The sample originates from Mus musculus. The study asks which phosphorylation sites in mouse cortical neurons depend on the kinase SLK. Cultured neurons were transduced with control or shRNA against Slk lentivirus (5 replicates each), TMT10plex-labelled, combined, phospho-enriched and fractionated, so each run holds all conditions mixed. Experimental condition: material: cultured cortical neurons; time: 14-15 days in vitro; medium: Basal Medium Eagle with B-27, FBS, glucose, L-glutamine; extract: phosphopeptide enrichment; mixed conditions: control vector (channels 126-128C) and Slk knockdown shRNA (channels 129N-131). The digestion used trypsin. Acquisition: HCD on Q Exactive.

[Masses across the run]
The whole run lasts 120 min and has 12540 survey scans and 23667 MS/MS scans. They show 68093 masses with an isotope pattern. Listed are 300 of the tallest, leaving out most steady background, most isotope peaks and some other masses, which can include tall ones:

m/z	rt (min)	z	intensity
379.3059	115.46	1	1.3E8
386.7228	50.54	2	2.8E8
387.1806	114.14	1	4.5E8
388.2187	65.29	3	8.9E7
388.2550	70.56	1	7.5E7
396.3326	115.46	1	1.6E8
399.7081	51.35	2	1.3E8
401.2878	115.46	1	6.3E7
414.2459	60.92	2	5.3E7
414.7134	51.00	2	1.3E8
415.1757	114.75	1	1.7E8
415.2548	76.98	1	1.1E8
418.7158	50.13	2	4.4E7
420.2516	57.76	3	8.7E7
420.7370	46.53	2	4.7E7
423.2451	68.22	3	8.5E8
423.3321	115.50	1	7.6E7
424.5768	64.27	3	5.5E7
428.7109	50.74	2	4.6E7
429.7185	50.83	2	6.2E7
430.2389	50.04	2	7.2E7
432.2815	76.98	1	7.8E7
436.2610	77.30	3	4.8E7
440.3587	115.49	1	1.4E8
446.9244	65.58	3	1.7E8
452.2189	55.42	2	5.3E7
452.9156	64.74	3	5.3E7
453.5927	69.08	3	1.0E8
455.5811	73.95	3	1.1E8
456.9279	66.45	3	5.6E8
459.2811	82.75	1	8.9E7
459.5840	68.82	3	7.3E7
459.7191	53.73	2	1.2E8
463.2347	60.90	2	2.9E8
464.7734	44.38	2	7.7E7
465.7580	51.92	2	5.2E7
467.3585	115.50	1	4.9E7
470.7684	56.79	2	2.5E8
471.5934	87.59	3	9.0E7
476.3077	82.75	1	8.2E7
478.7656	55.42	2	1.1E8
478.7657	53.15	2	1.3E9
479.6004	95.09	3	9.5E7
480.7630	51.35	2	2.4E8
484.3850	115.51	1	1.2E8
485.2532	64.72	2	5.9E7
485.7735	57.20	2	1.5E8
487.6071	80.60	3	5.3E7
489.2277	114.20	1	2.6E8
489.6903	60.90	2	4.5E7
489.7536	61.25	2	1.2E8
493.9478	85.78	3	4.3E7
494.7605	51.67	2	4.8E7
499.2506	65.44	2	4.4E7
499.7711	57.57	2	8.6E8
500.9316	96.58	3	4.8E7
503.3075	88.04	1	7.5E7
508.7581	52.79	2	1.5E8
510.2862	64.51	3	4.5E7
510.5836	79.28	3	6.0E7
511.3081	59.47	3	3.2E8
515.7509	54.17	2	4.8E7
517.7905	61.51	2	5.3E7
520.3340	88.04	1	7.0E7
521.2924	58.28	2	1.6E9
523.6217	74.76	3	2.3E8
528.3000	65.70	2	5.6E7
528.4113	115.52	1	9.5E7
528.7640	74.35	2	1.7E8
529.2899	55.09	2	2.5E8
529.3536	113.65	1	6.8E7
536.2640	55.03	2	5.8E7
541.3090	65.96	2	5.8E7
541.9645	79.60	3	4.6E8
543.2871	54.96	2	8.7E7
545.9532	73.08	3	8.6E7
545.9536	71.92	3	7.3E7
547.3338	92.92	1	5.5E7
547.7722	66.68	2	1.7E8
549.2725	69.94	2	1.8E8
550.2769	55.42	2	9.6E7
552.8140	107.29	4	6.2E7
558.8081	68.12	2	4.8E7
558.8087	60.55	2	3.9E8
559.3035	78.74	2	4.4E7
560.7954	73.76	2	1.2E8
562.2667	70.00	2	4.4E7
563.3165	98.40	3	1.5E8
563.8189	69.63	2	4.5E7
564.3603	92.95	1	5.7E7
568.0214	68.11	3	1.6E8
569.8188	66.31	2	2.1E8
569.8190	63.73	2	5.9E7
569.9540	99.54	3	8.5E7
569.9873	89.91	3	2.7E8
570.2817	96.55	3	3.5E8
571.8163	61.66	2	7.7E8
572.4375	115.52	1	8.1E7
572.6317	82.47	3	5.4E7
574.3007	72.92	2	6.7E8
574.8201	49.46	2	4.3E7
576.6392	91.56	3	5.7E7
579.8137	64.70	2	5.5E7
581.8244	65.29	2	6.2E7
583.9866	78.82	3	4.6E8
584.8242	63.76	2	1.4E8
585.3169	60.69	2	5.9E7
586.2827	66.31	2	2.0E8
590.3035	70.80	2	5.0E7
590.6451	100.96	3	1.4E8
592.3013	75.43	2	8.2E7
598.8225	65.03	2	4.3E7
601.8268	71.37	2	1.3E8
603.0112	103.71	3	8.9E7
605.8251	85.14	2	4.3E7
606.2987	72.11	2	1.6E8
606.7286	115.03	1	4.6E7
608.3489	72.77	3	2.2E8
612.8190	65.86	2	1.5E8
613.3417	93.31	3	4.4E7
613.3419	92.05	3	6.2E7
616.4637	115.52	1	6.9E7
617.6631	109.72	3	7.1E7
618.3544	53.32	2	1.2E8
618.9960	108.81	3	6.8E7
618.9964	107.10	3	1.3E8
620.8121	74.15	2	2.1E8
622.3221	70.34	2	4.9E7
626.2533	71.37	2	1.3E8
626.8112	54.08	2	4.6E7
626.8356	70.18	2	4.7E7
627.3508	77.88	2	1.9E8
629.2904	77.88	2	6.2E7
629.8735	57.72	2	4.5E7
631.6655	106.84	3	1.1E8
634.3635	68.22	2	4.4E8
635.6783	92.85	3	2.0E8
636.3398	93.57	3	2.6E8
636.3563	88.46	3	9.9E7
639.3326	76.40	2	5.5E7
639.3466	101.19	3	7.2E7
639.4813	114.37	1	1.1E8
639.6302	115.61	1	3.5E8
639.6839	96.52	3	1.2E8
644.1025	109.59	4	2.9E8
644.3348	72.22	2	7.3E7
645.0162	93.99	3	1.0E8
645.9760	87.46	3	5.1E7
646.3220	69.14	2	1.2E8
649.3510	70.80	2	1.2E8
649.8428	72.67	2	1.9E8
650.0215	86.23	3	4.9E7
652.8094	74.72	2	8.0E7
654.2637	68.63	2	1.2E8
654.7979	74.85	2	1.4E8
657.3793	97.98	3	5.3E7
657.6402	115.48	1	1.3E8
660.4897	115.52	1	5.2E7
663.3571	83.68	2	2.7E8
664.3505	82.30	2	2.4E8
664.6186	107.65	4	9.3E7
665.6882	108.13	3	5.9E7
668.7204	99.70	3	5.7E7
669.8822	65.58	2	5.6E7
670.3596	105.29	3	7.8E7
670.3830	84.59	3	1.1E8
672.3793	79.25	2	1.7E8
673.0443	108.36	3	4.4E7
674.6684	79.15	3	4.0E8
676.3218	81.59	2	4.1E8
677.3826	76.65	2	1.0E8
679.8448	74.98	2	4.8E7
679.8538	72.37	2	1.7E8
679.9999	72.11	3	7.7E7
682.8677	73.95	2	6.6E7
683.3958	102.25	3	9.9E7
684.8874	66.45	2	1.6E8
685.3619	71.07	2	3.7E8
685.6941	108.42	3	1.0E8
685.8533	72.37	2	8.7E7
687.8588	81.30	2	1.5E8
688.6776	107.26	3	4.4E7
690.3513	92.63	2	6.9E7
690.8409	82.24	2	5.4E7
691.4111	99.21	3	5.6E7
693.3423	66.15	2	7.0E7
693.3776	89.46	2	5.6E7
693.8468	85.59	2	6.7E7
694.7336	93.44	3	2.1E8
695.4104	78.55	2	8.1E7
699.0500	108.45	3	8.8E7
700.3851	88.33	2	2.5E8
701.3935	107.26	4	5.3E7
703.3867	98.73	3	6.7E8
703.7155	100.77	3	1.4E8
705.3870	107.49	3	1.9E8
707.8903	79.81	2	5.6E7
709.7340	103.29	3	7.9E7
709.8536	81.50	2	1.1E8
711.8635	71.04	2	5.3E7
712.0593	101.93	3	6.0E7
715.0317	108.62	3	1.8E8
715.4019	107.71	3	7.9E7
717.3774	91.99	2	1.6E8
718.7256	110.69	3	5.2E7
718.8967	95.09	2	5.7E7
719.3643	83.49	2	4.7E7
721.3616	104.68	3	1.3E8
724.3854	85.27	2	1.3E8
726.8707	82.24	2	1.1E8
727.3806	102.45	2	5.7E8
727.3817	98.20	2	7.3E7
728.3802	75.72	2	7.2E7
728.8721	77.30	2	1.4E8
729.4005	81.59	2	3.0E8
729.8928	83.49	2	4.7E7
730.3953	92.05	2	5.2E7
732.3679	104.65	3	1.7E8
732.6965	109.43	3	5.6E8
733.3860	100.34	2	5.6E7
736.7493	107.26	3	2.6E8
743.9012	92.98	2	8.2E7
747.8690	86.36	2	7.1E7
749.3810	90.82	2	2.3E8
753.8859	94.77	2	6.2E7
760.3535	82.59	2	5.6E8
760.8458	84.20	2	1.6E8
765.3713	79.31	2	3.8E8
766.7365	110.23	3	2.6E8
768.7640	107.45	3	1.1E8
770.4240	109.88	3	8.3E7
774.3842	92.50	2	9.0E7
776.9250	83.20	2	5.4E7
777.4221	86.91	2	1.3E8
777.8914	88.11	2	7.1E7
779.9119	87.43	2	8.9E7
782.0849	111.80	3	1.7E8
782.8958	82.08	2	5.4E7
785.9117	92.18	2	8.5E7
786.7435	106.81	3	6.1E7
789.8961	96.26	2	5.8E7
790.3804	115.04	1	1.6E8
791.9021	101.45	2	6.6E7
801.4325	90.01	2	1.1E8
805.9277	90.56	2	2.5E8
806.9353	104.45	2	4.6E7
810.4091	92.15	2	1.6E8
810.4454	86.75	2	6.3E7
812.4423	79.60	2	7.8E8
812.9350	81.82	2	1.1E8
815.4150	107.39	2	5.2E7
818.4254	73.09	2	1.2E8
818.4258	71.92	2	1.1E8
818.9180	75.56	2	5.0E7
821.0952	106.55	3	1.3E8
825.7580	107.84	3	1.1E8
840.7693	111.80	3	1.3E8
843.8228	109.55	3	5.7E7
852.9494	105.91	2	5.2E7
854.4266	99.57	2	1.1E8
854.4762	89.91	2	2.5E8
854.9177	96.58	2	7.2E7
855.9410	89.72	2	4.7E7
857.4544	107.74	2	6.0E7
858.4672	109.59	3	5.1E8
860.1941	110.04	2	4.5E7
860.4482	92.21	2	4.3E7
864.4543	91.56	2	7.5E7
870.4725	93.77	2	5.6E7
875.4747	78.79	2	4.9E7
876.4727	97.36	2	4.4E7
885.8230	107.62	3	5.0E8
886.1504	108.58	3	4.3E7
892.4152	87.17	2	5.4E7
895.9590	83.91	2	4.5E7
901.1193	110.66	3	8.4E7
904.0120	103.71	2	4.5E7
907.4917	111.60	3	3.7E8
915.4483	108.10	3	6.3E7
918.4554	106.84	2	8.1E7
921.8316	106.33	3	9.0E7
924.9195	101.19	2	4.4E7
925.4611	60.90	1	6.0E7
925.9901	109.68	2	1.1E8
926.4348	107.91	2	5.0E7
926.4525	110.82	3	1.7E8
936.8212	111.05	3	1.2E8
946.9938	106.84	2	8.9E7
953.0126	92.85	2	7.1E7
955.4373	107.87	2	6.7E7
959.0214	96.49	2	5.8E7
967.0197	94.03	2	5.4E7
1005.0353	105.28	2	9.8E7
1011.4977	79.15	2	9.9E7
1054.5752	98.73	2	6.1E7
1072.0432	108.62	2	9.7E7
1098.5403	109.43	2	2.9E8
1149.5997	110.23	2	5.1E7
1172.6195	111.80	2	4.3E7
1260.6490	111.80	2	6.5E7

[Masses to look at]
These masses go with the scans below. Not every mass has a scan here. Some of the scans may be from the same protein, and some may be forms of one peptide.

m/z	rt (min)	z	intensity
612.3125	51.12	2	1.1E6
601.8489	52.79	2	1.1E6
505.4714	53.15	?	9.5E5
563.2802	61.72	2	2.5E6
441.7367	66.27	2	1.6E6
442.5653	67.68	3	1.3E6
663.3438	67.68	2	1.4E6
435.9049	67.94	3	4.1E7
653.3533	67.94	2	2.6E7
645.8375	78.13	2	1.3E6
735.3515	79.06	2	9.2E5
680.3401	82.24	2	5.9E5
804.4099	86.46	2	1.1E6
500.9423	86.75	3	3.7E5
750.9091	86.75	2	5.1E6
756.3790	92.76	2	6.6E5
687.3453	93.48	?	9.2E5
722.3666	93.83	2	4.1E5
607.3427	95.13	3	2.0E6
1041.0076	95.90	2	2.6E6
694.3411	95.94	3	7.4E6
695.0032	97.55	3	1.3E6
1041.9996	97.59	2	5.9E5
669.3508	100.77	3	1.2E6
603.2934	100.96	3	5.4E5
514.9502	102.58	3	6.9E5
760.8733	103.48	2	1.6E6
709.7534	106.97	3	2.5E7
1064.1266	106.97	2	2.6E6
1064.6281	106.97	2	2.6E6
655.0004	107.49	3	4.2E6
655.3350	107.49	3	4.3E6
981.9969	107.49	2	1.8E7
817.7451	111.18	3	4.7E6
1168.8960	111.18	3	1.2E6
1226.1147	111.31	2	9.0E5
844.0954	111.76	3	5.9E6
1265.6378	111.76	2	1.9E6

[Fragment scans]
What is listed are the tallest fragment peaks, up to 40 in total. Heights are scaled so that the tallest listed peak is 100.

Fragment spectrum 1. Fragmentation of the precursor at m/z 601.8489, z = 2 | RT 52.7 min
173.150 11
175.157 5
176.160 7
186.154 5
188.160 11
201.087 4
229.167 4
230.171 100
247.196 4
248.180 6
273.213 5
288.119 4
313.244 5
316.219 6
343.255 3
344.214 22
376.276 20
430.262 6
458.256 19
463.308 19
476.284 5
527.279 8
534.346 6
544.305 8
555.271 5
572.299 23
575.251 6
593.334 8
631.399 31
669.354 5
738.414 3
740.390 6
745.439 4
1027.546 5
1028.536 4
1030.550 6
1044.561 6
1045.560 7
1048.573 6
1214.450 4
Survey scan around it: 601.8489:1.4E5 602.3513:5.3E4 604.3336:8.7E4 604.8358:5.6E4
Ions assigned: {"230.171": "intact tag", "316.219": "a1", "344.214": "b1", "376.276": "y1", "430.262": "a2", "458.256": "b2", "463.308": "y2", "534.346": "y3", "544.305": "a3", "555.271": "b3-NH3", "572.299": "b3", "593.334": "precursor-NH3++", "631.399": "y4", "669.354": "b4", "740.390": "b5", "745.439": "y5"}
Peptide candidates: {"[+229.1629]-NNNPASK[+229.1629]": "almost certain, 99%"}

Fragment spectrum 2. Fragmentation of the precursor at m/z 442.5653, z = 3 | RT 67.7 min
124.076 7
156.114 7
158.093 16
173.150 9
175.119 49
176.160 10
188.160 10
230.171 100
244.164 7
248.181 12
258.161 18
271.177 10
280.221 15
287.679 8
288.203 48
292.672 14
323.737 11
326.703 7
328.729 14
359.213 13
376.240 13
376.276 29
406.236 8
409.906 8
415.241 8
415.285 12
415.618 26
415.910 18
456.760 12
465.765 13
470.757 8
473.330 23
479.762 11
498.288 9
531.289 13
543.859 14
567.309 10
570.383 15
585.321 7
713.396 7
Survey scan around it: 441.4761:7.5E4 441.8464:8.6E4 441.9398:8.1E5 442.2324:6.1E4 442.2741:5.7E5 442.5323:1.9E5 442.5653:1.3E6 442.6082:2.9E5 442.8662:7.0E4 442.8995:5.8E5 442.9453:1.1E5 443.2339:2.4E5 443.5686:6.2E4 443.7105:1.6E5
Ions assigned: {"158.093": "y1-NH3", "175.119": "y1", "230.171": "intact tag", "258.161": "b2++", "271.177": "y2-NH3", "288.203": "y2", "292.672": "b3-H3PO4++", "359.213": "b1", "406.236": "b5-H3PO4++", "409.906": "precursor-H3PO4+++", "470.757": "b6-H3PO4++", "498.288": "b2-NH3", "531.289": "y4", "713.396": "y6-H3PO4"}
Peptide candidates: {"[+229.1629]-ERS[+79.9663]LNELR": "almost certain, 99%"}

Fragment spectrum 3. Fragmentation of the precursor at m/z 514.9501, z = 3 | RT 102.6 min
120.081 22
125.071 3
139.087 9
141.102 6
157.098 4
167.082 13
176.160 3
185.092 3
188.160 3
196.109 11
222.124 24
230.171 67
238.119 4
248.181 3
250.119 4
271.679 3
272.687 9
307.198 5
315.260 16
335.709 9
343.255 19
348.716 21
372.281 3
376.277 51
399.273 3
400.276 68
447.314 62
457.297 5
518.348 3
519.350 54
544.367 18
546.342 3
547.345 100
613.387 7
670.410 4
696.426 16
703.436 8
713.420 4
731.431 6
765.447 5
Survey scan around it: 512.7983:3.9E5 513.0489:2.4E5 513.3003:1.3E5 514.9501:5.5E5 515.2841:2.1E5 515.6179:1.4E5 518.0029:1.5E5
Ions assigned: {"120.081": "imm F", "157.098": "int(PS-CO)", "167.082": "int(PS-H2O)", "185.092": "int(PS)", "230.171": "intact tag", "272.687": "y3++", "307.198": "y4-H3PO4++", "315.260": "a1", "343.255": "b1", "372.281": "a2", "376.277": "y1", "400.276": "b2", "447.314": "y2", "519.350": "a3", "544.367": "y3", "547.345": "b3", "613.387": "y4-H3PO4", "703.436": "a5", "713.420": "b5-H2O", "731.431": "b5"}
Peptide candidates: {"[+229.1629]-IGFPSTS[+79.9663]PAK[+229.1629]": "almost certain, 98%"}

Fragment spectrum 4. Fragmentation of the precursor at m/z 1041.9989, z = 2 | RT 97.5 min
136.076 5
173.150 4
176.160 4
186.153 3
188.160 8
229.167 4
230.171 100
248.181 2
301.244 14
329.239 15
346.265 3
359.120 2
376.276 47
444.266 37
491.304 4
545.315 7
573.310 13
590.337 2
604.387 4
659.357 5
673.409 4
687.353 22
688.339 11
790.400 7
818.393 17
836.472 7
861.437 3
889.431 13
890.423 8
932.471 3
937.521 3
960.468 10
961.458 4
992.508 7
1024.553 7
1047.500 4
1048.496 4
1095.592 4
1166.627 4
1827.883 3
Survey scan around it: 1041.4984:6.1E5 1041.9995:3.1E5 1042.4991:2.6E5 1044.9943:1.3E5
Ions assigned: {"136.076": "imm Y", "230.171": "intact tag", "301.244": "a1", "329.239": "b1", "359.120": "int(DEN)", "376.276": "y1", "444.266": "b2", "491.304": "y2", "545.315": "a3", "573.310": "b3", "604.387": "y3", "659.357": "a4", "673.409": "y4-H2O", "687.353": "b4", "790.400": "a5", "818.393": "b5", "836.472": "y5-H2O", "861.437": "a6", "889.431": "b6", "932.471": "a7", "937.521": "y6-H3PO4", "960.468": "b7", "992.508": "precursor-H3PO4++", "1024.553": "y7-H3PO4", "1047.500": "b8", "1048.496": "b8 iso1", "1095.592": "y8-H3PO4", "1166.627": "y9-H3PO4"}
Peptide candidates: {"[+229.1629]-VDENMAAST[+79.9663]YSLN[+0.9840]K[+229.1629] with an M+1 precursor": "more likely than not, 80%"}

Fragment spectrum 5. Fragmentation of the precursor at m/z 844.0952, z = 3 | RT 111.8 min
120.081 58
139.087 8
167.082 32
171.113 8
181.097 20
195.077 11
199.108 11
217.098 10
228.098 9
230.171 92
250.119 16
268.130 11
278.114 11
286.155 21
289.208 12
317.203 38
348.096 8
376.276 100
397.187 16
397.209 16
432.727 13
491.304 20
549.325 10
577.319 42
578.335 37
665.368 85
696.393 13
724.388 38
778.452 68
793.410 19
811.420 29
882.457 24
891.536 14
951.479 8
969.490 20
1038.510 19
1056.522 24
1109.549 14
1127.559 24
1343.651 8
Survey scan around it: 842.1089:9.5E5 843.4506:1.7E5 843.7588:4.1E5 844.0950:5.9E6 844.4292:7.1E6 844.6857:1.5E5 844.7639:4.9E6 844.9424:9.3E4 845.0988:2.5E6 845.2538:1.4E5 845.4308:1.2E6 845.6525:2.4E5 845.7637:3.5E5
Ions assigned: {"120.081": "imm F", "171.113": "int(PT-CO)", "181.097": "int(PT-H2O)", "199.108": "int(PT)", "230.171": "intact tag", "289.208": "a1", "317.203": "b1", "376.276": "y1", "491.304": "y2", "549.325": "a3", "577.319": "b3", "578.335": "y3", "665.368": "y4", "696.393": "a4", "724.388": "b4", "778.452": "y5", "793.410": "b5-H2O", "811.420": "b5", "882.457": "b6", "891.536": "y6", "951.479": "b7-H2O", "969.490": "b7", "1038.510": "b8-H2O", "1056.522": "b8", "1109.549": "b9-H2O", "1127.559": "b9", "1343.651": "b11-H3PO4"}
Peptide candidates: {"[+229.1629]-SPYFSASSAFS[+79.9663]PTILSSDK[+229.1629]": "highly likely, 90%", "[+229.1629]-SPYFSASSAFSPT[+79.9663]ILSSDK[+229.1629]": "less likely, 5%"}

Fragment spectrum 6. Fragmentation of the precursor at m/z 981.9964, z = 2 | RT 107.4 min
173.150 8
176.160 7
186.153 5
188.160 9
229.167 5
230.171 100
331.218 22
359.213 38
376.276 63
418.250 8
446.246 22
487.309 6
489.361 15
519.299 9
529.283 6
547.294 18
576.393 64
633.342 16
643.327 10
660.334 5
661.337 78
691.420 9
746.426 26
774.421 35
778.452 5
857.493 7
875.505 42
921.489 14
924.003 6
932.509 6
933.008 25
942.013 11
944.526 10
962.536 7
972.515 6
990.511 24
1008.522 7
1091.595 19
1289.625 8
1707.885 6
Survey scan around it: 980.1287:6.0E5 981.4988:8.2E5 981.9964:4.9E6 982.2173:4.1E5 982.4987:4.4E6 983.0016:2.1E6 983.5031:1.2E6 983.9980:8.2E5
Ions assigned: {"230.171": "intact tag", "331.218": "a1", "359.213": "b1", "376.276": "y1", "418.250": "a2", "446.246": "b2", "489.361": "y2", "519.299": "a3", "529.283": "b3-H2O", "547.294": "b3", "576.393": "y3", "633.342": "a4", "643.327": "b4-H2O", "661.337": "b4", "691.420": "y4", "746.426": "a5", "774.421": "b5", "778.452": "y5", "857.493": "y6-H2O", "875.505": "y6", "921.489": "b6", "933.008": "precursor-H3PO4++", "944.526": "y7-H3PO4", "990.511": "b7-H3PO4", "1091.595": "y8-H3PO4", "1289.625": "b10-H3PO4"}
Peptide candidates: {"[+229.1629]-ESTNIFS[+79.9663]PSDSLK[+229.1629]": "almost certain, 99%"}

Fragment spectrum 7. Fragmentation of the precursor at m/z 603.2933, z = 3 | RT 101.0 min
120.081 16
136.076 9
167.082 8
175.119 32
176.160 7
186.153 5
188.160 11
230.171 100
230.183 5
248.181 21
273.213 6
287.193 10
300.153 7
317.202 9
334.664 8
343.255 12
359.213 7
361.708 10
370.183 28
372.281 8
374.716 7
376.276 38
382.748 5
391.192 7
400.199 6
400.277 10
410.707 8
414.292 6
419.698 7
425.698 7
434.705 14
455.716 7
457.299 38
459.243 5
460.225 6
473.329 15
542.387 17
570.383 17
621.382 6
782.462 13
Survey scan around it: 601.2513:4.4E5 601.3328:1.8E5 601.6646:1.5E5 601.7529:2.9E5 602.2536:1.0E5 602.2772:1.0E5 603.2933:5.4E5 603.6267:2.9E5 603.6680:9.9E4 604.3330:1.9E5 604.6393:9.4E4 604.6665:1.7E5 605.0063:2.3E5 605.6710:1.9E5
Ions assigned: none
Peptide candidates: unassigned

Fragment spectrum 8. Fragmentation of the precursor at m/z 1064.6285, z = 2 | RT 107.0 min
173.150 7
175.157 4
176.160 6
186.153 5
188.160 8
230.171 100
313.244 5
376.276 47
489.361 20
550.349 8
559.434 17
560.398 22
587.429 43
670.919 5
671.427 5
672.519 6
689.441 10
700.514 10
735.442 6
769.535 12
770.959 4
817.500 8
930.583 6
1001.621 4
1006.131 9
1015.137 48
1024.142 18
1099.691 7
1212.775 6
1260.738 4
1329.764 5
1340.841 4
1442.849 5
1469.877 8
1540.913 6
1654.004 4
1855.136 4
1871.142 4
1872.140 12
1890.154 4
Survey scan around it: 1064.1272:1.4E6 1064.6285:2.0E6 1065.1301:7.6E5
Ions assigned: {"230.171": "intact tag", "376.276": "y1", "489.361": "y2", "550.349": "b7-H3PO4++", "559.434": "a1", "560.398": "y3", "587.429": "b1", "670.919": "b9-H3PO4++", "671.427": "y4-H2O", "672.519": "a2", "689.441": "y4", "700.514": "b2", "735.442": "b10-H3PO4++", "769.535": "b3-H3PO4", "770.959": "b11-H3PO4++", "817.500": "y5", "930.583": "y6", "1001.621": "y7", "1015.137": "precursor-H3PO4++", "1099.691": "b7-H3PO4", "1212.775": "b8-H3PO4", "1260.738": "y10", "1329.764": "y11-H3PO4", "1340.841": "b9-H3PO4", "1442.849": "y12-H3PO4", "1469.877": "b10-H3PO4", "1540.913": "b11-H3PO4", "1654.004": "b12-H3PO4"}
Peptide candidates: {"[+229.1629]-K[+229.1629]IS[+79.9663]GTTALQEALK[+229.1629] with an M+1 precursor": "highly likely, 95%"}

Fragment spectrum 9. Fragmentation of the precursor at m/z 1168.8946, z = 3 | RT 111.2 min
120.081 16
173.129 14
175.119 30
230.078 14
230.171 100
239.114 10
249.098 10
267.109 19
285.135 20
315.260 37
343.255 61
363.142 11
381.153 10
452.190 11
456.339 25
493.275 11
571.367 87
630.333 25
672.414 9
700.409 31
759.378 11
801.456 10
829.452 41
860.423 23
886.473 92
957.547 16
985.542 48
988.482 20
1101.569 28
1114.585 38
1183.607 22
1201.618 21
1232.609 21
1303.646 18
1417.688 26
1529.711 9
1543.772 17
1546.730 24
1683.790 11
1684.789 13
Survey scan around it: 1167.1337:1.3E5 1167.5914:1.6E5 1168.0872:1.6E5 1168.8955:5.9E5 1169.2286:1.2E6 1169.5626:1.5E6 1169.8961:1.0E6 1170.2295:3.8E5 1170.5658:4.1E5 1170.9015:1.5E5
Ions assigned: {"120.081": "imm F", "175.119": "y1", "230.078": "int(ND)", "230.171": "intact tag", "239.114": "int(HE-CO)", "249.098": "int(HE-H2O)", "267.109": "int(HE)", "285.135": "int(FH)", "315.260": "a1", "343.255": "b1", "363.142": "int(HEN-H2O)", "381.153": "int(HEN)", "452.190": "int(HENA)", "456.339": "b2", "571.367": "b3", "630.333": "y5", "672.414": "a4", "700.409": "b4", "759.378": "y6", "801.456": "a5", "829.452": "b5", "860.423": "y7", "886.473": "b6", "957.547": "a7", "985.542": "b7", "988.482": "y8", "1101.569": "y9", "1114.585": "b8", "1183.607": "b9-H2O", "1201.618": "b9", "1232.609": "y10", "1303.646": "y11", "1417.688": "y12", "1529.711": "y13-NH3", "1543.772": "b12", "1546.730": "y13", "1683.790": "y14", "1684.789": "y14 iso1"}
Peptide candidates: {"[+229.1629]-IIDEEGVESINDMFHENAMLQTENNNLR": "almost certain, 99%"}

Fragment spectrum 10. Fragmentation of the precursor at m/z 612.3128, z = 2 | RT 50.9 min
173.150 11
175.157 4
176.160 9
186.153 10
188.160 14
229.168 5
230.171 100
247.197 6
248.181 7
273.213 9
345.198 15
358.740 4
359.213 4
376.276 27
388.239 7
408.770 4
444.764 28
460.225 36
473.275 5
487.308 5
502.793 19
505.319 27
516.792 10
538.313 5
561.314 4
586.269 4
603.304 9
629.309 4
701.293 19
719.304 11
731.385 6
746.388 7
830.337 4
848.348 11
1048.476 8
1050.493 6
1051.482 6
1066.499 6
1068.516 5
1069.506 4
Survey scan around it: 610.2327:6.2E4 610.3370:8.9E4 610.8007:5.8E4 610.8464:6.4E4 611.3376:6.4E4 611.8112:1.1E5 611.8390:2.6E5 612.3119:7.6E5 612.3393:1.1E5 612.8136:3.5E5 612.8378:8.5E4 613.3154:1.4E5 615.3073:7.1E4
Ions assigned: none
Peptide candidates: unknown

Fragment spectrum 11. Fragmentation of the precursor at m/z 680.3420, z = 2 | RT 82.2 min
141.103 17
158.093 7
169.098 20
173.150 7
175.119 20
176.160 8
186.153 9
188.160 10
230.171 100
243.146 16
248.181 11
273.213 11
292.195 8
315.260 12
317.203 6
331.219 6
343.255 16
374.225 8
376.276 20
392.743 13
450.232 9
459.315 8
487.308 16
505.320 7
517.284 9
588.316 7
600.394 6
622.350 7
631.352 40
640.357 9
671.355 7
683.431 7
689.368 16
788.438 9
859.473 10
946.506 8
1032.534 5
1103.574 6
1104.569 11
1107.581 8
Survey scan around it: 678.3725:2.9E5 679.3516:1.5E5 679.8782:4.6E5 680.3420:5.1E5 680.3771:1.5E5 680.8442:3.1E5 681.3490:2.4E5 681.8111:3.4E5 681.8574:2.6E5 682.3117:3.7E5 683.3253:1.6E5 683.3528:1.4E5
Ions assigned: {"158.093": "y1-NH3", "175.119": "y1", "230.171": "intact tag", "317.203": "b1", "374.225": "b2", "450.232": "y4", "459.315": "a3", "487.308": "b3", "600.394": "b4", "631.352": "precursor-H3PO4++", "683.431": "b5-H3PO4"}
Peptide candidates: {"[+229.1629]-SGLLT[+79.9663]ETSSR": "highly likely, 90%"}

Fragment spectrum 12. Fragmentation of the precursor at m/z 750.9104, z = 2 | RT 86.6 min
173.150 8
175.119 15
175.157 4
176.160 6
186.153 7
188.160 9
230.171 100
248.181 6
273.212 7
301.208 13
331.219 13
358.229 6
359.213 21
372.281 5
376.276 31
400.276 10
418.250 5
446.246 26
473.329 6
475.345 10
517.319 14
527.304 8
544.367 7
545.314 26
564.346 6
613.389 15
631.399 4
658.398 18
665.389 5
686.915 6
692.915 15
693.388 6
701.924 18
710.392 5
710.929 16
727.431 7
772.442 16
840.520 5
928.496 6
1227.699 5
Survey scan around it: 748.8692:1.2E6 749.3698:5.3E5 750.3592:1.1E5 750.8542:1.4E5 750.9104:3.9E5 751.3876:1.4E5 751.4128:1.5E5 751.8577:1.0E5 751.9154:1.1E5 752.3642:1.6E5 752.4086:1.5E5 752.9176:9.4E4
Ions assigned: {"230.171": "intact tag", "331.219": "a1", "359.213": "b1", "376.276": "y1", "418.250": "a2", "446.246": "b2", "475.345": "y2", "517.319": "a3", "527.304": "b3-H2O", "544.367": "y3-H3PO4", "545.314": "b3", "631.399": "y4-H3PO4", "658.398": "b4", "701.924": "precursor-H3PO4++", "772.442": "b5", "928.496": "b7-H3PO4"}
Peptide candidates: {"[+229.1629]-ESVLNSS[+79.9663]VK[+229.1629]": "highly likely, 90%", "[+229.1629]-ESVLNS[+79.9663]SVK[+229.1629]": "less likely, 10%"}

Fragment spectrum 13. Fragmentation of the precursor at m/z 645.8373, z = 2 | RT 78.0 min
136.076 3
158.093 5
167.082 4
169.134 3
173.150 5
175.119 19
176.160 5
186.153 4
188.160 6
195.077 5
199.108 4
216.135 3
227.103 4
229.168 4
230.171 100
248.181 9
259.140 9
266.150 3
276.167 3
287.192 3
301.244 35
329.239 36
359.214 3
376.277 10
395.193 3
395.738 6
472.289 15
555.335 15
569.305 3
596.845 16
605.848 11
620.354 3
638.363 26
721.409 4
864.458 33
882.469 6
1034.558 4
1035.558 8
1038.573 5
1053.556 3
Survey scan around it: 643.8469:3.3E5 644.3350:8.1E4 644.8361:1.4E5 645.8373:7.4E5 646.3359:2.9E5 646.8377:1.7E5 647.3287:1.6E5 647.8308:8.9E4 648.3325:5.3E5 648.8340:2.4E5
Ions assigned: {"158.093": "y1-NH3", "175.119": "y1", "199.108": "int(PE-CO)", "227.103": "int(PE)", "230.171": "intact tag", "259.140": "y2-NH3", "276.167": "y2", "301.244": "a1", "329.239": "b1", "472.289": "y4", "555.335": "b3", "596.845": "precursor-H3PO4++", "638.363": "y6-H3PO4", "721.409": "b5-H3PO4", "864.458": "y8-H3PO4"}
Peptide candidates: {"[+229.1629]-VPEPS[+79.9663]PVTR": "highly likely, 85%"}

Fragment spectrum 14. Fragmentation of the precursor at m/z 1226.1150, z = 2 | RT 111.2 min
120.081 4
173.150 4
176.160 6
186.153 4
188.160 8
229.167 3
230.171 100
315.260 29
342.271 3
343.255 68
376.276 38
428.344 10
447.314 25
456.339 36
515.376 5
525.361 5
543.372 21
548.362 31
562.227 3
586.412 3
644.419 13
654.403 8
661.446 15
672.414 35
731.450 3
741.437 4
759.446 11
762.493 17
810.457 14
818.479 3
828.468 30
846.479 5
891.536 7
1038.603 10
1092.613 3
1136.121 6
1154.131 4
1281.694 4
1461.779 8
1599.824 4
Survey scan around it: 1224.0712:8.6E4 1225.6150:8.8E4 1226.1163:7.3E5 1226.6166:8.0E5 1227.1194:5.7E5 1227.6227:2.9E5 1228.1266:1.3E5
Ions assigned: {"120.081": "imm F", "230.171": "intact tag", "315.260": "a1", "343.255": "b1", "376.276": "y1", "428.344": "a2", "447.314": "y2", "456.339": "b2", "515.376": "a3", "525.361": "b3-H2O", "543.372": "b3", "548.362": "y3", "644.419": "y4-NH3", "654.403": "b4-H2O", "661.446": "y4", "672.414": "b4", "731.450": "a5", "741.437": "b5-H2O", "759.446": "b5", "762.493": "y5", "828.468": "b6-H3PO4", "891.536": "y6", "1038.603": "y7", "1281.694": "y9", "1461.779": "y11-CH4SO"}
Peptide candidates: {"[+229.1629]-LISESS[+79.9663]PM[+15.9949]NEFETLTAK[+229.1629]": "almost certain, 98%"}

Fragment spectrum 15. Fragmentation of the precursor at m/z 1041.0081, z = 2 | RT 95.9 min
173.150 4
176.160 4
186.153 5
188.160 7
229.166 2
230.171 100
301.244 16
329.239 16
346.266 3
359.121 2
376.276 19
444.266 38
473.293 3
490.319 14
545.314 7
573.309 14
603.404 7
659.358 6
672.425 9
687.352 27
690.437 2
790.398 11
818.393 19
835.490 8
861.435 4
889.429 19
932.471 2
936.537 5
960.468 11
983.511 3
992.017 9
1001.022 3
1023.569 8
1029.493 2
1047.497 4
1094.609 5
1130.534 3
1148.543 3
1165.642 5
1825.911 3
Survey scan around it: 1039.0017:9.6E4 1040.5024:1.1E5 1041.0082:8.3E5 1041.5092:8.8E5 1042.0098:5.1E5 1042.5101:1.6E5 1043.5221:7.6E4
Ions assigned: {"230.171": "intact tag", "301.244": "a1", "329.239": "b1", "359.121": "int(DEN)", "376.276": "y1", "444.266": "b2", "473.293": "y2-NH3", "490.319": "y2", "545.314": "a3", "573.309": "b3", "603.404": "y3", "659.358": "a4", "672.425": "y4-H3PO4", "687.352": "b4", "790.398": "a5", "818.393": "b5", "835.490": "y5-H3PO4", "861.435": "a6", "889.429": "b6", "932.471": "a7", "936.537": "y6-H3PO4", "960.468": "b7", "992.017": "precursor-H3PO4++", "1023.569": "y7-H3PO4", "1029.493": "b8-H2O", "1047.497": "b8", "1094.609": "y8-H3PO4", "1130.534": "b9-H2O", "1148.543": "b9", "1165.642": "y9-H3PO4"}
Peptide candidates: {"[+229.1629]-VDENMAASTYS[+79.9663]LNK[+229.1629]": "highly likely, 95%"}

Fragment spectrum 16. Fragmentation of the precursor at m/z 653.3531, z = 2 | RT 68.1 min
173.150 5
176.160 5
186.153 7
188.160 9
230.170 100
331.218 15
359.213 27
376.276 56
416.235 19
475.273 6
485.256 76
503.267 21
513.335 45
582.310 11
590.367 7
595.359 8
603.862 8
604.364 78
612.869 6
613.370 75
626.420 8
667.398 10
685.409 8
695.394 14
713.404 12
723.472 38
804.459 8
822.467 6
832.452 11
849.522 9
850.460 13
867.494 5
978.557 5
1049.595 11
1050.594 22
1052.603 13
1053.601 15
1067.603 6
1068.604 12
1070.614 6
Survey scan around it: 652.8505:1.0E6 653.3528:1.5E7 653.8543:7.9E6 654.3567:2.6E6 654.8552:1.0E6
Ions assigned: {"230.170": "intact tag", "331.218": "a1", "359.213": "b1", "376.276": "y1", "416.235": "b2", "485.256": "b3-H3PO4", "513.335": "y2", "582.310": "b4-H3PO4", "604.364": "precursor-H3PO4++", "626.420": "y3", "695.394": "b5-H3PO4", "723.472": "y4", "832.452": "b6-H3PO4", "849.522": "y6-H3PO4"}
Peptide candidates: {"[+229.1629]-EGS[+79.9663]PLHK[+229.1629]": "almost certain, 99%"}

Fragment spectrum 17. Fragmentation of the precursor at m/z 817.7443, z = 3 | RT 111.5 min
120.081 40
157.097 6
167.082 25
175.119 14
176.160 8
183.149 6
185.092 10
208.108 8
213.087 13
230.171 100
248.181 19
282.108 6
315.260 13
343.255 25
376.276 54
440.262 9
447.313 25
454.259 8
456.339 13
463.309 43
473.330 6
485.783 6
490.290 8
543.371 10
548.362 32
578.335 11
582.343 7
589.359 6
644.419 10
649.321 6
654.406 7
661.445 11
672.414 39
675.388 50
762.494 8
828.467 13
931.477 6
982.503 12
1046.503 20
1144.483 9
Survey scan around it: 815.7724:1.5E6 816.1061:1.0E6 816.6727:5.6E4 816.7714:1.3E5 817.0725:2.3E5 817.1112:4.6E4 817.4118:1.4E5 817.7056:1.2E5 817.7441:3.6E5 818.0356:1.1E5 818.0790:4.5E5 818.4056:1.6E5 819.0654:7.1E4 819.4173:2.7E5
Same neutral mass as scan 14, in a different charge state and at about the same time. Recurring here: scan 14's b2, b3, b4, y1, y2, y3, y4 and y5.
Ions assigned: {"120.081": "imm F", "230.171": "intact tag", "315.260": "a1", "343.255": "b1", "376.276": "y1", "447.313": "y2", "456.339": "b2", "543.371": "b3", "548.362": "y3", "644.419": "y4-NH3", "654.406": "b4-H2O", "661.445": "y4", "672.414": "b4", "762.494": "y5", "828.467": "b6-H3PO4"}
Peptide candidates: {"[+229.1629]-LISESS[+79.9663]PM[+15.9949]NEFETLTAK[+229.1629]": "more likely than not, 80%", "[+229.1629]-LISES[+79.9663]SPM[+15.9949]NEFETLTAK[+229.1629]": "less likely, 15%"}

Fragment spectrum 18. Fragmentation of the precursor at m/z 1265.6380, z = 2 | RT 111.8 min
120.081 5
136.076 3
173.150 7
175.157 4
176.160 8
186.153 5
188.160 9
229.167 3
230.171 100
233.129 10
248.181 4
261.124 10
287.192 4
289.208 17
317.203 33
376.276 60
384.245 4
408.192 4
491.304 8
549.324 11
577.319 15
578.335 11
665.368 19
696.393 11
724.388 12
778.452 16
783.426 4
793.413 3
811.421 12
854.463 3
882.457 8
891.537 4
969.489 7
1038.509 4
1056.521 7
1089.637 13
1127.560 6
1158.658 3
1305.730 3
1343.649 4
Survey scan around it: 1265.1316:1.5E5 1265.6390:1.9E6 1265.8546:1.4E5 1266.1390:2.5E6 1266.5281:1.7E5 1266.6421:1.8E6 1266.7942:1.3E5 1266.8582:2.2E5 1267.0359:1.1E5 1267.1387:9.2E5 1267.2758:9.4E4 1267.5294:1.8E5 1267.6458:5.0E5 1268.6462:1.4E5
Same neutral mass as scan 5, at another charge and at about the same time. Shared peaks include scan 5's b8, b9, y1, y2, y3, y4, y5 and y6.
Ions assigned: {"120.081": "imm F", "136.076": "imm Y", "230.171": "intact tag", "233.129": "int(PY-CO)", "261.124": "int(PY)", "289.208": "a1", "317.203": "b1", "376.276": "y1", "408.192": "int(PYF)", "491.304": "y2", "549.324": "a3", "577.319": "b3", "578.335": "y3", "665.368": "y4", "696.393": "a4", "724.388": "b4", "778.452": "y5", "783.426": "a5", "793.413": "b5-H2O", "811.421": "b5", "854.463": "a6", "882.457": "b6", "891.537": "y6", "969.489": "b7", "1038.509": "b8-H2O", "1056.521": "b8", "1089.637": "y8", "1127.560": "b9", "1158.658": "y9-H3PO4", "1305.730": "y10-H3PO4", "1343.649": "b11-H3PO4"}
Peptide candidates: {"[+229.1629]-SPYFSASSAFS[+79.9663]PTILSSDK[+229.1629]": "almost certain, 99%"}

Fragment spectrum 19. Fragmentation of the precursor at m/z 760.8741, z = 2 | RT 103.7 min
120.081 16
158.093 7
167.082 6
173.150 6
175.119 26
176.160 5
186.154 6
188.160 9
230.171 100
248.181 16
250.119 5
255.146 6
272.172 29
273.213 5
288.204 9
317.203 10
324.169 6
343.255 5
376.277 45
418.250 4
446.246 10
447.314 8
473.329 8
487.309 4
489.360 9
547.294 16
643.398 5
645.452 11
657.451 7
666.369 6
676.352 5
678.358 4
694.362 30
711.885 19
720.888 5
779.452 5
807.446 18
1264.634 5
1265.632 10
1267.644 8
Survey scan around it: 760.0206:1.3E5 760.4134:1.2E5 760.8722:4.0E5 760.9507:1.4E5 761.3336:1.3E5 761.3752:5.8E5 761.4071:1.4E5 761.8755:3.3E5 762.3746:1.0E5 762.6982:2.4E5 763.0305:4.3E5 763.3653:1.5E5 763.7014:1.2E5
Ions assigned: {"120.081": "imm F", "158.093": "y1-NH3", "175.119": "y1", "230.171": "intact tag", "255.146": "y2-NH3", "272.172": "y2", "317.203": "b1", "418.250": "a2", "446.246": "b2", "547.294": "b3", "666.369": "a4", "676.352": "b4-H2O", "694.362": "b4", "711.885": "precursor-H3PO4++", "779.452": "a5", "807.446": "b5"}
Peptide candidates: {"[+229.1629]-SETFIFQS[+79.9663]PR": "almost certain, 99%"}

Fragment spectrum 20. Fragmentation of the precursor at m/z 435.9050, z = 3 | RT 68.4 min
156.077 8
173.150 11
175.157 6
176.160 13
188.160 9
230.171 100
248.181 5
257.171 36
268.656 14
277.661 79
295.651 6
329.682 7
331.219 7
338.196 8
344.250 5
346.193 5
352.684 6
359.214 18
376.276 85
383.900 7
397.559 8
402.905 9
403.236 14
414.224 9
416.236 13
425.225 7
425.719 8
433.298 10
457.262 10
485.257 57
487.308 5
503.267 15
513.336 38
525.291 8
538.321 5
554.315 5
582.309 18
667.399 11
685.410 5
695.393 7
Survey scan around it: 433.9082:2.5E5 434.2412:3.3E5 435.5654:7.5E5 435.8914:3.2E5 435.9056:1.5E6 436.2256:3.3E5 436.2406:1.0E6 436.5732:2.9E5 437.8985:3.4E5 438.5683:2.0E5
Same neutral mass as scan 16, at another charge and at about the same time. Recurring here: that scan's b1, b2, y1 and y2.
Ions assigned: {"230.171": "intact tag", "257.171": "y2++", "331.219": "a1", "359.214": "b1", "376.276": "y1", "416.236": "b2", "485.257": "b3-H3PO4", "513.336": "y2", "582.309": "b4-H3PO4", "695.393": "b5-H3PO4"}
Peptide candidates: {"[+229.1629]-EGS[+79.9663]PLHK[+229.1629]": "almost certain, 99%"}

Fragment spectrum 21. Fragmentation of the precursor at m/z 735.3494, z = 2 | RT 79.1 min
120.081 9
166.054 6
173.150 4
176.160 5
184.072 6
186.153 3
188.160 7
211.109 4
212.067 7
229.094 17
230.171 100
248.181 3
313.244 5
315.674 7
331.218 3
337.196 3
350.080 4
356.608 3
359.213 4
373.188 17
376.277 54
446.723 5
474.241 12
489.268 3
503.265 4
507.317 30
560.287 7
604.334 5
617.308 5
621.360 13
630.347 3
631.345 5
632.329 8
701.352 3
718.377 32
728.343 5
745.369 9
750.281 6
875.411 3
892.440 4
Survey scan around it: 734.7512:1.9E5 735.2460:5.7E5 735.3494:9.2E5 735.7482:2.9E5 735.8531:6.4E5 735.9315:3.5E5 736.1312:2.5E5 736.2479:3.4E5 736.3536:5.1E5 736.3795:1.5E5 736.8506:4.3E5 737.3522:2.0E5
Ions assigned: none
Peptide candidates: unassigned

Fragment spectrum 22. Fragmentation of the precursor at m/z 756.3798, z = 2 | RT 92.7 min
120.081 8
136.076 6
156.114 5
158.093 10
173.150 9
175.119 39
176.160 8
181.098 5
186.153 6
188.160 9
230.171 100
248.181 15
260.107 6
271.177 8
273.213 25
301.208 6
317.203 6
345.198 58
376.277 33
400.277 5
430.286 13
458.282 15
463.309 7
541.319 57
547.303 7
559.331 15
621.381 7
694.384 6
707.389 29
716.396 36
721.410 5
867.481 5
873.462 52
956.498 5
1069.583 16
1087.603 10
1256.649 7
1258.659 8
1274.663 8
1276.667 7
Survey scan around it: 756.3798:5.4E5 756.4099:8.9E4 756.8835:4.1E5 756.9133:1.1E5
Ions assigned: {"158.093": "y1-NH3", "175.119": "y1", "230.171": "intact tag", "260.107": "int(C[+57.0215]V)", "271.177": "y2-NH3", "317.203": "a1", "345.198": "b1", "430.286": "a2", "458.282": "b2", "541.319": "b3-H3PO4", "547.303": "y4", "707.389": "precursor-H3PO4++", "867.481": "b6-H3PO4", "873.462": "y7", "956.498": "y8-H3PO4", "1069.583": "y9-H3PO4"}
Peptide candidates: {"[+229.1629]-DLT[+79.9663]PTQC[+57.0215]VLR": "highly likely, 95%"}

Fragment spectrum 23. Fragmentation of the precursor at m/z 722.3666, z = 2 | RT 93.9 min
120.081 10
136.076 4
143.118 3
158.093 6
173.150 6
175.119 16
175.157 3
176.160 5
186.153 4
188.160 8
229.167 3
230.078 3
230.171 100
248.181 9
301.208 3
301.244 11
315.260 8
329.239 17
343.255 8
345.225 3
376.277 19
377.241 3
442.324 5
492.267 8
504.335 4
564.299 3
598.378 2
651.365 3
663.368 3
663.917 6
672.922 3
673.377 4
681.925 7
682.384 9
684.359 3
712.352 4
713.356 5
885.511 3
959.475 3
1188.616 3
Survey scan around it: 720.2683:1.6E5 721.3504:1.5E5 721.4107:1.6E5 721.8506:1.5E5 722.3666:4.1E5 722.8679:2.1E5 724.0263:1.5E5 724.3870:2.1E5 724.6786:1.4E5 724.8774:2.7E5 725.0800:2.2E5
Ions assigned: {"158.093": "y1-NH3", "175.119": "y1", "230.171": "intact tag", "315.260": "a1", "343.255": "b1", "345.225": "y3", "673.377": "precursor-H3PO4++", "713.356": "precursor-H2O++"}
Peptide candidates: {"[+229.1629]-ITS[+79.9663]NC[+57.0215]TIGLR": "less likely, 25%", "[+229.1629]-ITSNC[+57.0215]T[+79.9663]IGLR": "less likely, 10%", "[+229.1629]-IT[+79.9663]SNC[+57.0215]TIGLR": "less likely, 10%"}

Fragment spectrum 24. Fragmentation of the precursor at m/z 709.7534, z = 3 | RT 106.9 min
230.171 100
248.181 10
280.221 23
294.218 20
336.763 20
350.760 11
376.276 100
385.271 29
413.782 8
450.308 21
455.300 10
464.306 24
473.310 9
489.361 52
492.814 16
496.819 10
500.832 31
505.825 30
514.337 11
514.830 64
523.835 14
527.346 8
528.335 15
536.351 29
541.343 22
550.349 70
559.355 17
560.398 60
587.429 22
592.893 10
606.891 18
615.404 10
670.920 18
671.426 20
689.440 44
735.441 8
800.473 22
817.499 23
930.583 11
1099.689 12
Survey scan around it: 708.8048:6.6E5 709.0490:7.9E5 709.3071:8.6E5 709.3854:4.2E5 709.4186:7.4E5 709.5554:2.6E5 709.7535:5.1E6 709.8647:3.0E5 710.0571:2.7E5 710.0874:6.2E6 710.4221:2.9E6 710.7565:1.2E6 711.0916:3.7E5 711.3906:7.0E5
Ions assigned: {"230.171": "intact tag", "294.218": "b1++", "350.760": "b2++", "376.276": "y1", "385.271": "b3-H3PO4++", "413.782": "b4-H3PO4++", "464.306": "b5-H3PO4++", "489.361": "y2", "514.830": "b6-H3PO4++", "550.349": "b7-H3PO4++", "560.398": "y3", "587.429": "b1", "606.891": "b8-H3PO4++", "670.920": "b9-H3PO4++", "671.426": "y4-H2O", "689.440": "y4", "735.441": "b10-H3PO4++", "800.473": "y5-NH3", "817.499": "y5", "930.583": "y6", "1099.689": "b7-H3PO4"}
Peptide candidates: {"[+229.1629]-K[+229.1629]IS[+79.9663]GTTALQEALK[+229.1629]": "highly likely, 95%"}

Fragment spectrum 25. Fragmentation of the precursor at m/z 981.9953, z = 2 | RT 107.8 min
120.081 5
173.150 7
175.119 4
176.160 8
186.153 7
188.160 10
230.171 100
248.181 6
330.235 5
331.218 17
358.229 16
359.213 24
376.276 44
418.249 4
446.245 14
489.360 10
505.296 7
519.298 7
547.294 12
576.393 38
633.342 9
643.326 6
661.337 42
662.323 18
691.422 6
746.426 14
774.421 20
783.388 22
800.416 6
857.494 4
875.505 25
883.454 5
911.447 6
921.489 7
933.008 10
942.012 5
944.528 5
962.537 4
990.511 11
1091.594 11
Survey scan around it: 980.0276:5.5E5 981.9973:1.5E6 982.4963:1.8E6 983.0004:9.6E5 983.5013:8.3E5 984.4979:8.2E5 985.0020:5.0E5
Same precursor as scan 6 and at about the same time. The peaks in common include scan 6's b4, b5, b6, y1, y2, y3, y4 and y6.
Ions assigned: {"120.081": "imm F", "230.171": "intact tag", "331.218": "a1", "359.213": "b1", "376.276": "y1", "418.249": "a2", "446.245": "b2", "489.360": "y2", "519.298": "a3", "547.294": "b3", "576.393": "y3", "633.342": "a4", "643.326": "b4-H2O", "661.337": "b4", "691.422": "y4", "746.426": "a5", "774.421": "b5", "857.494": "y6-H2O", "875.505": "y6", "921.489": "b6", "933.008": "precursor-H3PO4++", "944.528": "y7-H3PO4", "990.511": "b7-H3PO4", "1091.594": "y8-H3PO4"}
Peptide candidates: {"[+229.1629]-ESTNIFS[+79.9663]PSDSLK[+229.1629]": "almost certain, 99%"}

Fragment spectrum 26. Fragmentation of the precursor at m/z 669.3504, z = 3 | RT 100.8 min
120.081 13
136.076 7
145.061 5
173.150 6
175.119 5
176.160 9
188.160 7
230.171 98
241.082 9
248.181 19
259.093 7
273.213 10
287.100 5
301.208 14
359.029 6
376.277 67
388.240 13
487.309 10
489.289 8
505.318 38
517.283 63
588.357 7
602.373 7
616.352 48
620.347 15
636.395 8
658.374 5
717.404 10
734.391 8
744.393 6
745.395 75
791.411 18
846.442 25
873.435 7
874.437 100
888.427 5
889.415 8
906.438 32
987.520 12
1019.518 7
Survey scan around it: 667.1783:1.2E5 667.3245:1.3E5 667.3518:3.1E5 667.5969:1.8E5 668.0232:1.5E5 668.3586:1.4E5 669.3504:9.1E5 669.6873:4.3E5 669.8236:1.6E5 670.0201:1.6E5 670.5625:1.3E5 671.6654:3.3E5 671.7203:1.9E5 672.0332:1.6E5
Ions assigned: {"230.171": "intact tag", "241.082": "int(EE-H2O)", "259.093": "int(EE)", "273.213": "a1", "287.100": "int(DGN)", "301.208": "b1", "376.277": "y1", "388.240": "b2", "487.309": "y2-H2O", "489.289": "a3", "505.318": "y2", "517.283": "b3", "588.357": "a4", "616.352": "b4", "620.347": "y3", "717.404": "a5", "734.391": "y4", "745.395": "b5", "791.411": "y5", "846.442": "a6", "874.437": "b6", "888.427": "y6-H2O", "889.415": "y6-NH3", "906.438": "y6", "987.520": "b7", "1019.518": "y7"}
Peptide candidates: {"[+229.1629]-ASEVEEILDGNDEK[+229.1629]": "almost certain, 99%"}

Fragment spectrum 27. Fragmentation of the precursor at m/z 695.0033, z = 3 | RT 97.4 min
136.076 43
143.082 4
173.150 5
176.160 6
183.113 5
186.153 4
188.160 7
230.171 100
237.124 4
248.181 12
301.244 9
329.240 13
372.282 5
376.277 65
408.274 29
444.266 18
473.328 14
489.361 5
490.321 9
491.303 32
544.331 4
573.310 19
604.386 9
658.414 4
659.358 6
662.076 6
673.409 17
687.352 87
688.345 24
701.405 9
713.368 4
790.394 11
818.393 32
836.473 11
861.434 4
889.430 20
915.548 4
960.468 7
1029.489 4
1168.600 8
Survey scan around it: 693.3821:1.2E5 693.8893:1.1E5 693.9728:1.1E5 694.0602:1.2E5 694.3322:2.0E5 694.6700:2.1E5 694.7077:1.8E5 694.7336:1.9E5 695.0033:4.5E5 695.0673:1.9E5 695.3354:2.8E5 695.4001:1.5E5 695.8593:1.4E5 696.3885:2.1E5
Ions assigned: {"136.076": "imm Y", "143.082": "int(AA)", "230.171": "intact tag", "301.244": "a1", "329.240": "b1", "376.277": "y1", "444.266": "b2", "491.303": "y2", "573.310": "b3", "604.386": "y3", "659.358": "a4", "673.409": "y4-H2O", "687.352": "b4", "790.394": "a5", "818.393": "b5", "836.473": "y5-H2O", "861.434": "a6", "889.430": "b6", "960.468": "b7", "1029.489": "b8-H2O"}
Peptide candidates: {"[+229.1629]-VDENMAAST[+79.9663]YSLN[+0.9840]K[+229.1629] with an M+1 precursor": "highly likely, 90%"}

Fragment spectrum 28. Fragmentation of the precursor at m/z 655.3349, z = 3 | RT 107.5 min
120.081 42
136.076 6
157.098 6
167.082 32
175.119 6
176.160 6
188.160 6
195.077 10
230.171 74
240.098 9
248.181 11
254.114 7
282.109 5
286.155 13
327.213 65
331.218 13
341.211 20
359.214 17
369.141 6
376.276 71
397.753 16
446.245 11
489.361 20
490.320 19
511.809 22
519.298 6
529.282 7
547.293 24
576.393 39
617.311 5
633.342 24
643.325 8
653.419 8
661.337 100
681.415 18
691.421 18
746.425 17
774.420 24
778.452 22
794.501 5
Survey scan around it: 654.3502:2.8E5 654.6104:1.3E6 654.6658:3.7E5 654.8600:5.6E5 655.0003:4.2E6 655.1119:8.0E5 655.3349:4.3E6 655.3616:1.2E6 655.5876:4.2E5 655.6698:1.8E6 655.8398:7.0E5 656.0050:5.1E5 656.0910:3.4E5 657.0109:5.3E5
Ions assigned: {"120.081": "imm F", "230.171": "intact tag", "331.218": "a1", "359.214": "b1", "376.276": "y1", "446.245": "b2", "489.361": "y2", "519.298": "a3", "529.282": "b3-H2O", "547.293": "b3", "576.393": "y3", "633.342": "a4", "643.325": "b4-H2O", "661.337": "b4", "691.421": "y4", "746.425": "a5", "774.420": "b5", "778.452": "y5"}
Peptide candidates: {"[+229.1629]-ESTNIFS[+79.9663]PSDSLK[+229.1629] with an M+1 precursor": "almost certain, 98%"}

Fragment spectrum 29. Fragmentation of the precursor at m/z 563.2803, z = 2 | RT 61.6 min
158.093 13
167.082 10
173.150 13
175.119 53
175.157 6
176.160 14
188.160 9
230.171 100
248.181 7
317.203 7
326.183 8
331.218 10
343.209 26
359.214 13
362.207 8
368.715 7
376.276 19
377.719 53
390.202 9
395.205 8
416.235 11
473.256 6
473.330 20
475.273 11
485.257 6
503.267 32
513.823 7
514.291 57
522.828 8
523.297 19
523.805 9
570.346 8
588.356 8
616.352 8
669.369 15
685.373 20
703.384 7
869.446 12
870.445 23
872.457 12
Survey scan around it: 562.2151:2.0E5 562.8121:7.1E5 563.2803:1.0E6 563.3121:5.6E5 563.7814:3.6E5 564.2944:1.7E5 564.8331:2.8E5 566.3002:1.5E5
Ions assigned: {"158.093": "y1-NH3", "175.119": "y1", "230.171": "intact tag", "326.183": "y3-NH3", "331.218": "a1", "343.209": "y3", "359.214": "b1", "416.235": "b2", "475.273": "a3", "485.257": "b3-H2O", "503.267": "b3", "514.291": "precursor-H3PO4++", "588.356": "a4", "616.352": "b4", "669.369": "y7-H3PO4", "685.373": "b5-H3PO4"}
Peptide candidates: {"[+229.1629]-EGSLS[+79.9663]PAR": "almost certain, 99%"}

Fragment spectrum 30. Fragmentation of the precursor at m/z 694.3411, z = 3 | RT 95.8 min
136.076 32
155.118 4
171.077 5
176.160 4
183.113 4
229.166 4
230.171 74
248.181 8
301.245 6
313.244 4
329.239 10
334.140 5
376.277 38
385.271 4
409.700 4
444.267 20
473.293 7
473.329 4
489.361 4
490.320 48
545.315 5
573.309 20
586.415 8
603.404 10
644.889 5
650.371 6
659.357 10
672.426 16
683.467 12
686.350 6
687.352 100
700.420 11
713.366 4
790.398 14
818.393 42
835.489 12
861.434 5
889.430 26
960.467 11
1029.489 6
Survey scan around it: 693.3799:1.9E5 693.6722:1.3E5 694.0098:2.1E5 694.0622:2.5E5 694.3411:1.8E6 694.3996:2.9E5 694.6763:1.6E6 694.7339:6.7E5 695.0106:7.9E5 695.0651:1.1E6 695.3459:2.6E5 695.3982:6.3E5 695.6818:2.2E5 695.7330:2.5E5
Same neutral mass as scan 15, at another charge and at about the same time. Shared peaks include that scan's b3, b4, b5, b6, b7, y1, y2 and y3.
Ions assigned: {"136.076": "imm Y", "230.171": "intact tag", "301.245": "a1", "329.239": "b1", "376.277": "y1", "444.267": "b2", "473.293": "y2-NH3", "490.320": "y2", "545.315": "a3", "573.309": "b3", "603.404": "y3", "659.357": "a4", "672.426": "y4-H3PO4", "687.352": "b4", "790.398": "a5", "818.393": "b5", "835.489": "y5-H3PO4", "861.434": "a6", "889.430": "b6", "960.467": "b7", "1029.489": "b8-H2O"}
Peptide candidates: {"[+229.1629]-VDENMAASTYS[+79.9663]LNK[+229.1629]": "highly likely, 95%"}

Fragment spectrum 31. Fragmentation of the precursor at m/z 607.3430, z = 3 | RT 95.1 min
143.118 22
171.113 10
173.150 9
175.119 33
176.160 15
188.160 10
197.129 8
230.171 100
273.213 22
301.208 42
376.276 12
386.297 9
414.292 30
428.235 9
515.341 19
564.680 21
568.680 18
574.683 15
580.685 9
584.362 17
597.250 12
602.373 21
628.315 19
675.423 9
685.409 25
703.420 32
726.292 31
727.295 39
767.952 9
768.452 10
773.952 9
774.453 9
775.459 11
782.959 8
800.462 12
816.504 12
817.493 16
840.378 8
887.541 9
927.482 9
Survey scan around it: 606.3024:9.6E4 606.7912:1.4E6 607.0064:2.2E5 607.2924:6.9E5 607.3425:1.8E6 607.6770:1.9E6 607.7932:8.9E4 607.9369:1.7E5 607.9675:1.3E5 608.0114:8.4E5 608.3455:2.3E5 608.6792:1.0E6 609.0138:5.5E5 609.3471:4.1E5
Ions assigned: {"175.119": "y1", "230.171": "intact tag", "273.213": "a1", "301.208": "b1", "386.297": "a2", "414.292": "b2", "515.341": "b3", "574.683": "precursor-H3PO4+++", "584.362": "b4-H2O", "602.373": "b4", "675.423": "a5", "685.409": "b5-H2O", "703.420": "b5", "816.504": "b6", "887.541": "b7"}
Peptide candidates: {"[+229.1629]-AITSTLASS[+79.9663]FK[+229.1629]R": "about even, 55%", "[+229.1629]-AITSTLAS[+79.9663]SFK[+229.1629]R": "about even, 45%"}

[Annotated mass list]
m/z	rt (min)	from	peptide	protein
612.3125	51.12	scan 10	unknown	-
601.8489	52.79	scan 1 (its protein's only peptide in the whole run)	[+229.1629]-NNNPASK[+229.1629]	Tenm3 (rests on one peptide)
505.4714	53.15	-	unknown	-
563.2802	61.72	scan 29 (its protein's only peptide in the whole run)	[+229.1629]-EGSLS[+79.9663]PAR	Fbxo42 (rests on one peptide)
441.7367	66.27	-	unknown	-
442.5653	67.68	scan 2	[+229.1629]-ERS[+79.9663]LNELR	Clip2
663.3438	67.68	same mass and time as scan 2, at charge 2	[+229.1629]-ERS[+79.9663]LNELR	Clip2
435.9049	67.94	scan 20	[+229.1629]-EGS[+79.9663]PLHK[+229.1629]	Clip2
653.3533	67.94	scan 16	[+229.1629]-EGS[+79.9663]PLHK[+229.1629]	Clip2
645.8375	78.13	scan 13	[+229.1629]-VPEPS[+79.9663]PVTR	Kif21a
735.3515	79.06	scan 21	unknown	-
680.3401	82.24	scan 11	[+229.1629]-SGLLT[+79.9663]ETSSR	Clip2
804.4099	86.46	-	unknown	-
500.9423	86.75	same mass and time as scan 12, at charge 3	[+229.1629]-ESVLNSS[+79.9663]VK[+229.1629] (site uncertain)	Clip2
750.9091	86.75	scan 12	[+229.1629]-ESVLNSS[+79.9663]VK[+229.1629] (site uncertain)	Clip2
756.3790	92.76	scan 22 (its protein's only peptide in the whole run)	[+229.1629]-DLT[+79.9663]PTQC[+57.0215]VLR	Map3k12 (rests on one peptide)
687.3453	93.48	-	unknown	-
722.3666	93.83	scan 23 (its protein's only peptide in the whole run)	[+229.1629]-ITS[+79.9663]NC[+57.0215]TIGLR (only a guess)	Usp22, if the peptide is right (rests on one peptide)
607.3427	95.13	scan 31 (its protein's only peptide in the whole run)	[+229.1629]-AITSTLASS[+79.9663]FK[+229.1629]R (site uncertain)	Grin1 (rests on one peptide)
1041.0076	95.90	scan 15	[+229.1629]-VDENMAASTYS[+79.9663]LNK[+229.1629]	Tanc2
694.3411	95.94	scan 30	[+229.1629]-VDENMAASTYS[+79.9663]LNK[+229.1629]	Tanc2
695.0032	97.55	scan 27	[+229.1629]-VDENMAAST[+79.9663]YSLN[+0.9840]K[+229.1629] with an M+1 precursor	Tanc2
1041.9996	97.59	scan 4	[+229.1629]-VDENMAAST[+79.9663]YSLN[+0.9840]K[+229.1629] with an M+1 precursor (uncertain)	Tanc2, if the peptide is right
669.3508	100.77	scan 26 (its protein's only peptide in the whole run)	[+229.1629]-ASEVEEILDGNDEK[+229.1629]	Smarcb1 (rests on one peptide)
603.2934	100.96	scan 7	unknown	-
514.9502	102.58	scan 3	[+229.1629]-IGFPSTS[+79.9663]PAK[+229.1629]	Clip2
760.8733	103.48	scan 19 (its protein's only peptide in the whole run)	[+229.1629]-SETFIFQS[+79.9663]PR	Ap3s1 (rests on one peptide)
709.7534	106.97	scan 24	[+229.1629]-K[+229.1629]IS[+79.9663]GTTALQEALK[+229.1629]	Clip2 (or a close relative)
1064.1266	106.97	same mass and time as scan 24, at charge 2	[+229.1629]-K[+229.1629]IS[+79.9663]GTTALQEALK[+229.1629]	Clip2 (or a close relative)
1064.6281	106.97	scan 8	[+229.1629]-K[+229.1629]IS[+79.9663]GTTALQEALK[+229.1629] with an M+1 precursor	Clip2 (or a close relative)
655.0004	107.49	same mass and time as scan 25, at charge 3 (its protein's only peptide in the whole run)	[+229.1629]-ESTNIFS[+79.9663]PSDSLK[+229.1629]	Atxn10 (rests on one peptide)
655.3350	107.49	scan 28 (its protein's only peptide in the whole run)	[+229.1629]-ESTNIFS[+79.9663]PSDSLK[+229.1629] with an M+1 precursor	Atxn10 (rests on one peptide)
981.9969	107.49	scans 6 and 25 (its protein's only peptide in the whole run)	[+229.1629]-ESTNIFS[+79.9663]PSDSLK[+229.1629]	Atxn10 (rests on one peptide)
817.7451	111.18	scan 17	[+229.1629]-LISESS[+79.9663]PM[+15.9949]NEFETLTAK[+229.1629] (site uncertain)	Kif21a
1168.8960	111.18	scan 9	[+229.1629]-IIDEEGVESINDMFHENAMLQTENNNLR	Kif21a
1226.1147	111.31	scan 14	[+229.1629]-LISESS[+79.9663]PM[+15.9949]NEFETLTAK[+229.1629]	Kif21a
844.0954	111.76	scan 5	[+229.1629]-SPYFSASSAFS[+79.9663]PTILSSDK[+229.1629] (site uncertain)	Kif21a
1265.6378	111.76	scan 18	[+229.1629]-SPYFSASSAFS[+79.9663]PTILSSDK[+229.1629]	Kif21a

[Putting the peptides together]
- Scans 2, 3, 8, 11, 12, 16, 20 and 24: 6 peptides of CAP-Gly domain-containing linker protein 2 (Clip2, Q9Z0H8). These scans cover residues 41-47, 190-198, 289-298, 338-347, 351-363 and 907-914 of its 1047 residues. 1 of the peptides could also come from a close relative.
- Scans 5, 9, 13, 14, 17 and 18: 4 peptides of Kinesin-like protein KIF21A (Kif21a, Q9QXL2). These scans cover residues 253-269, 409-436, 514-532 and 1237-1245 of its 1672 residues.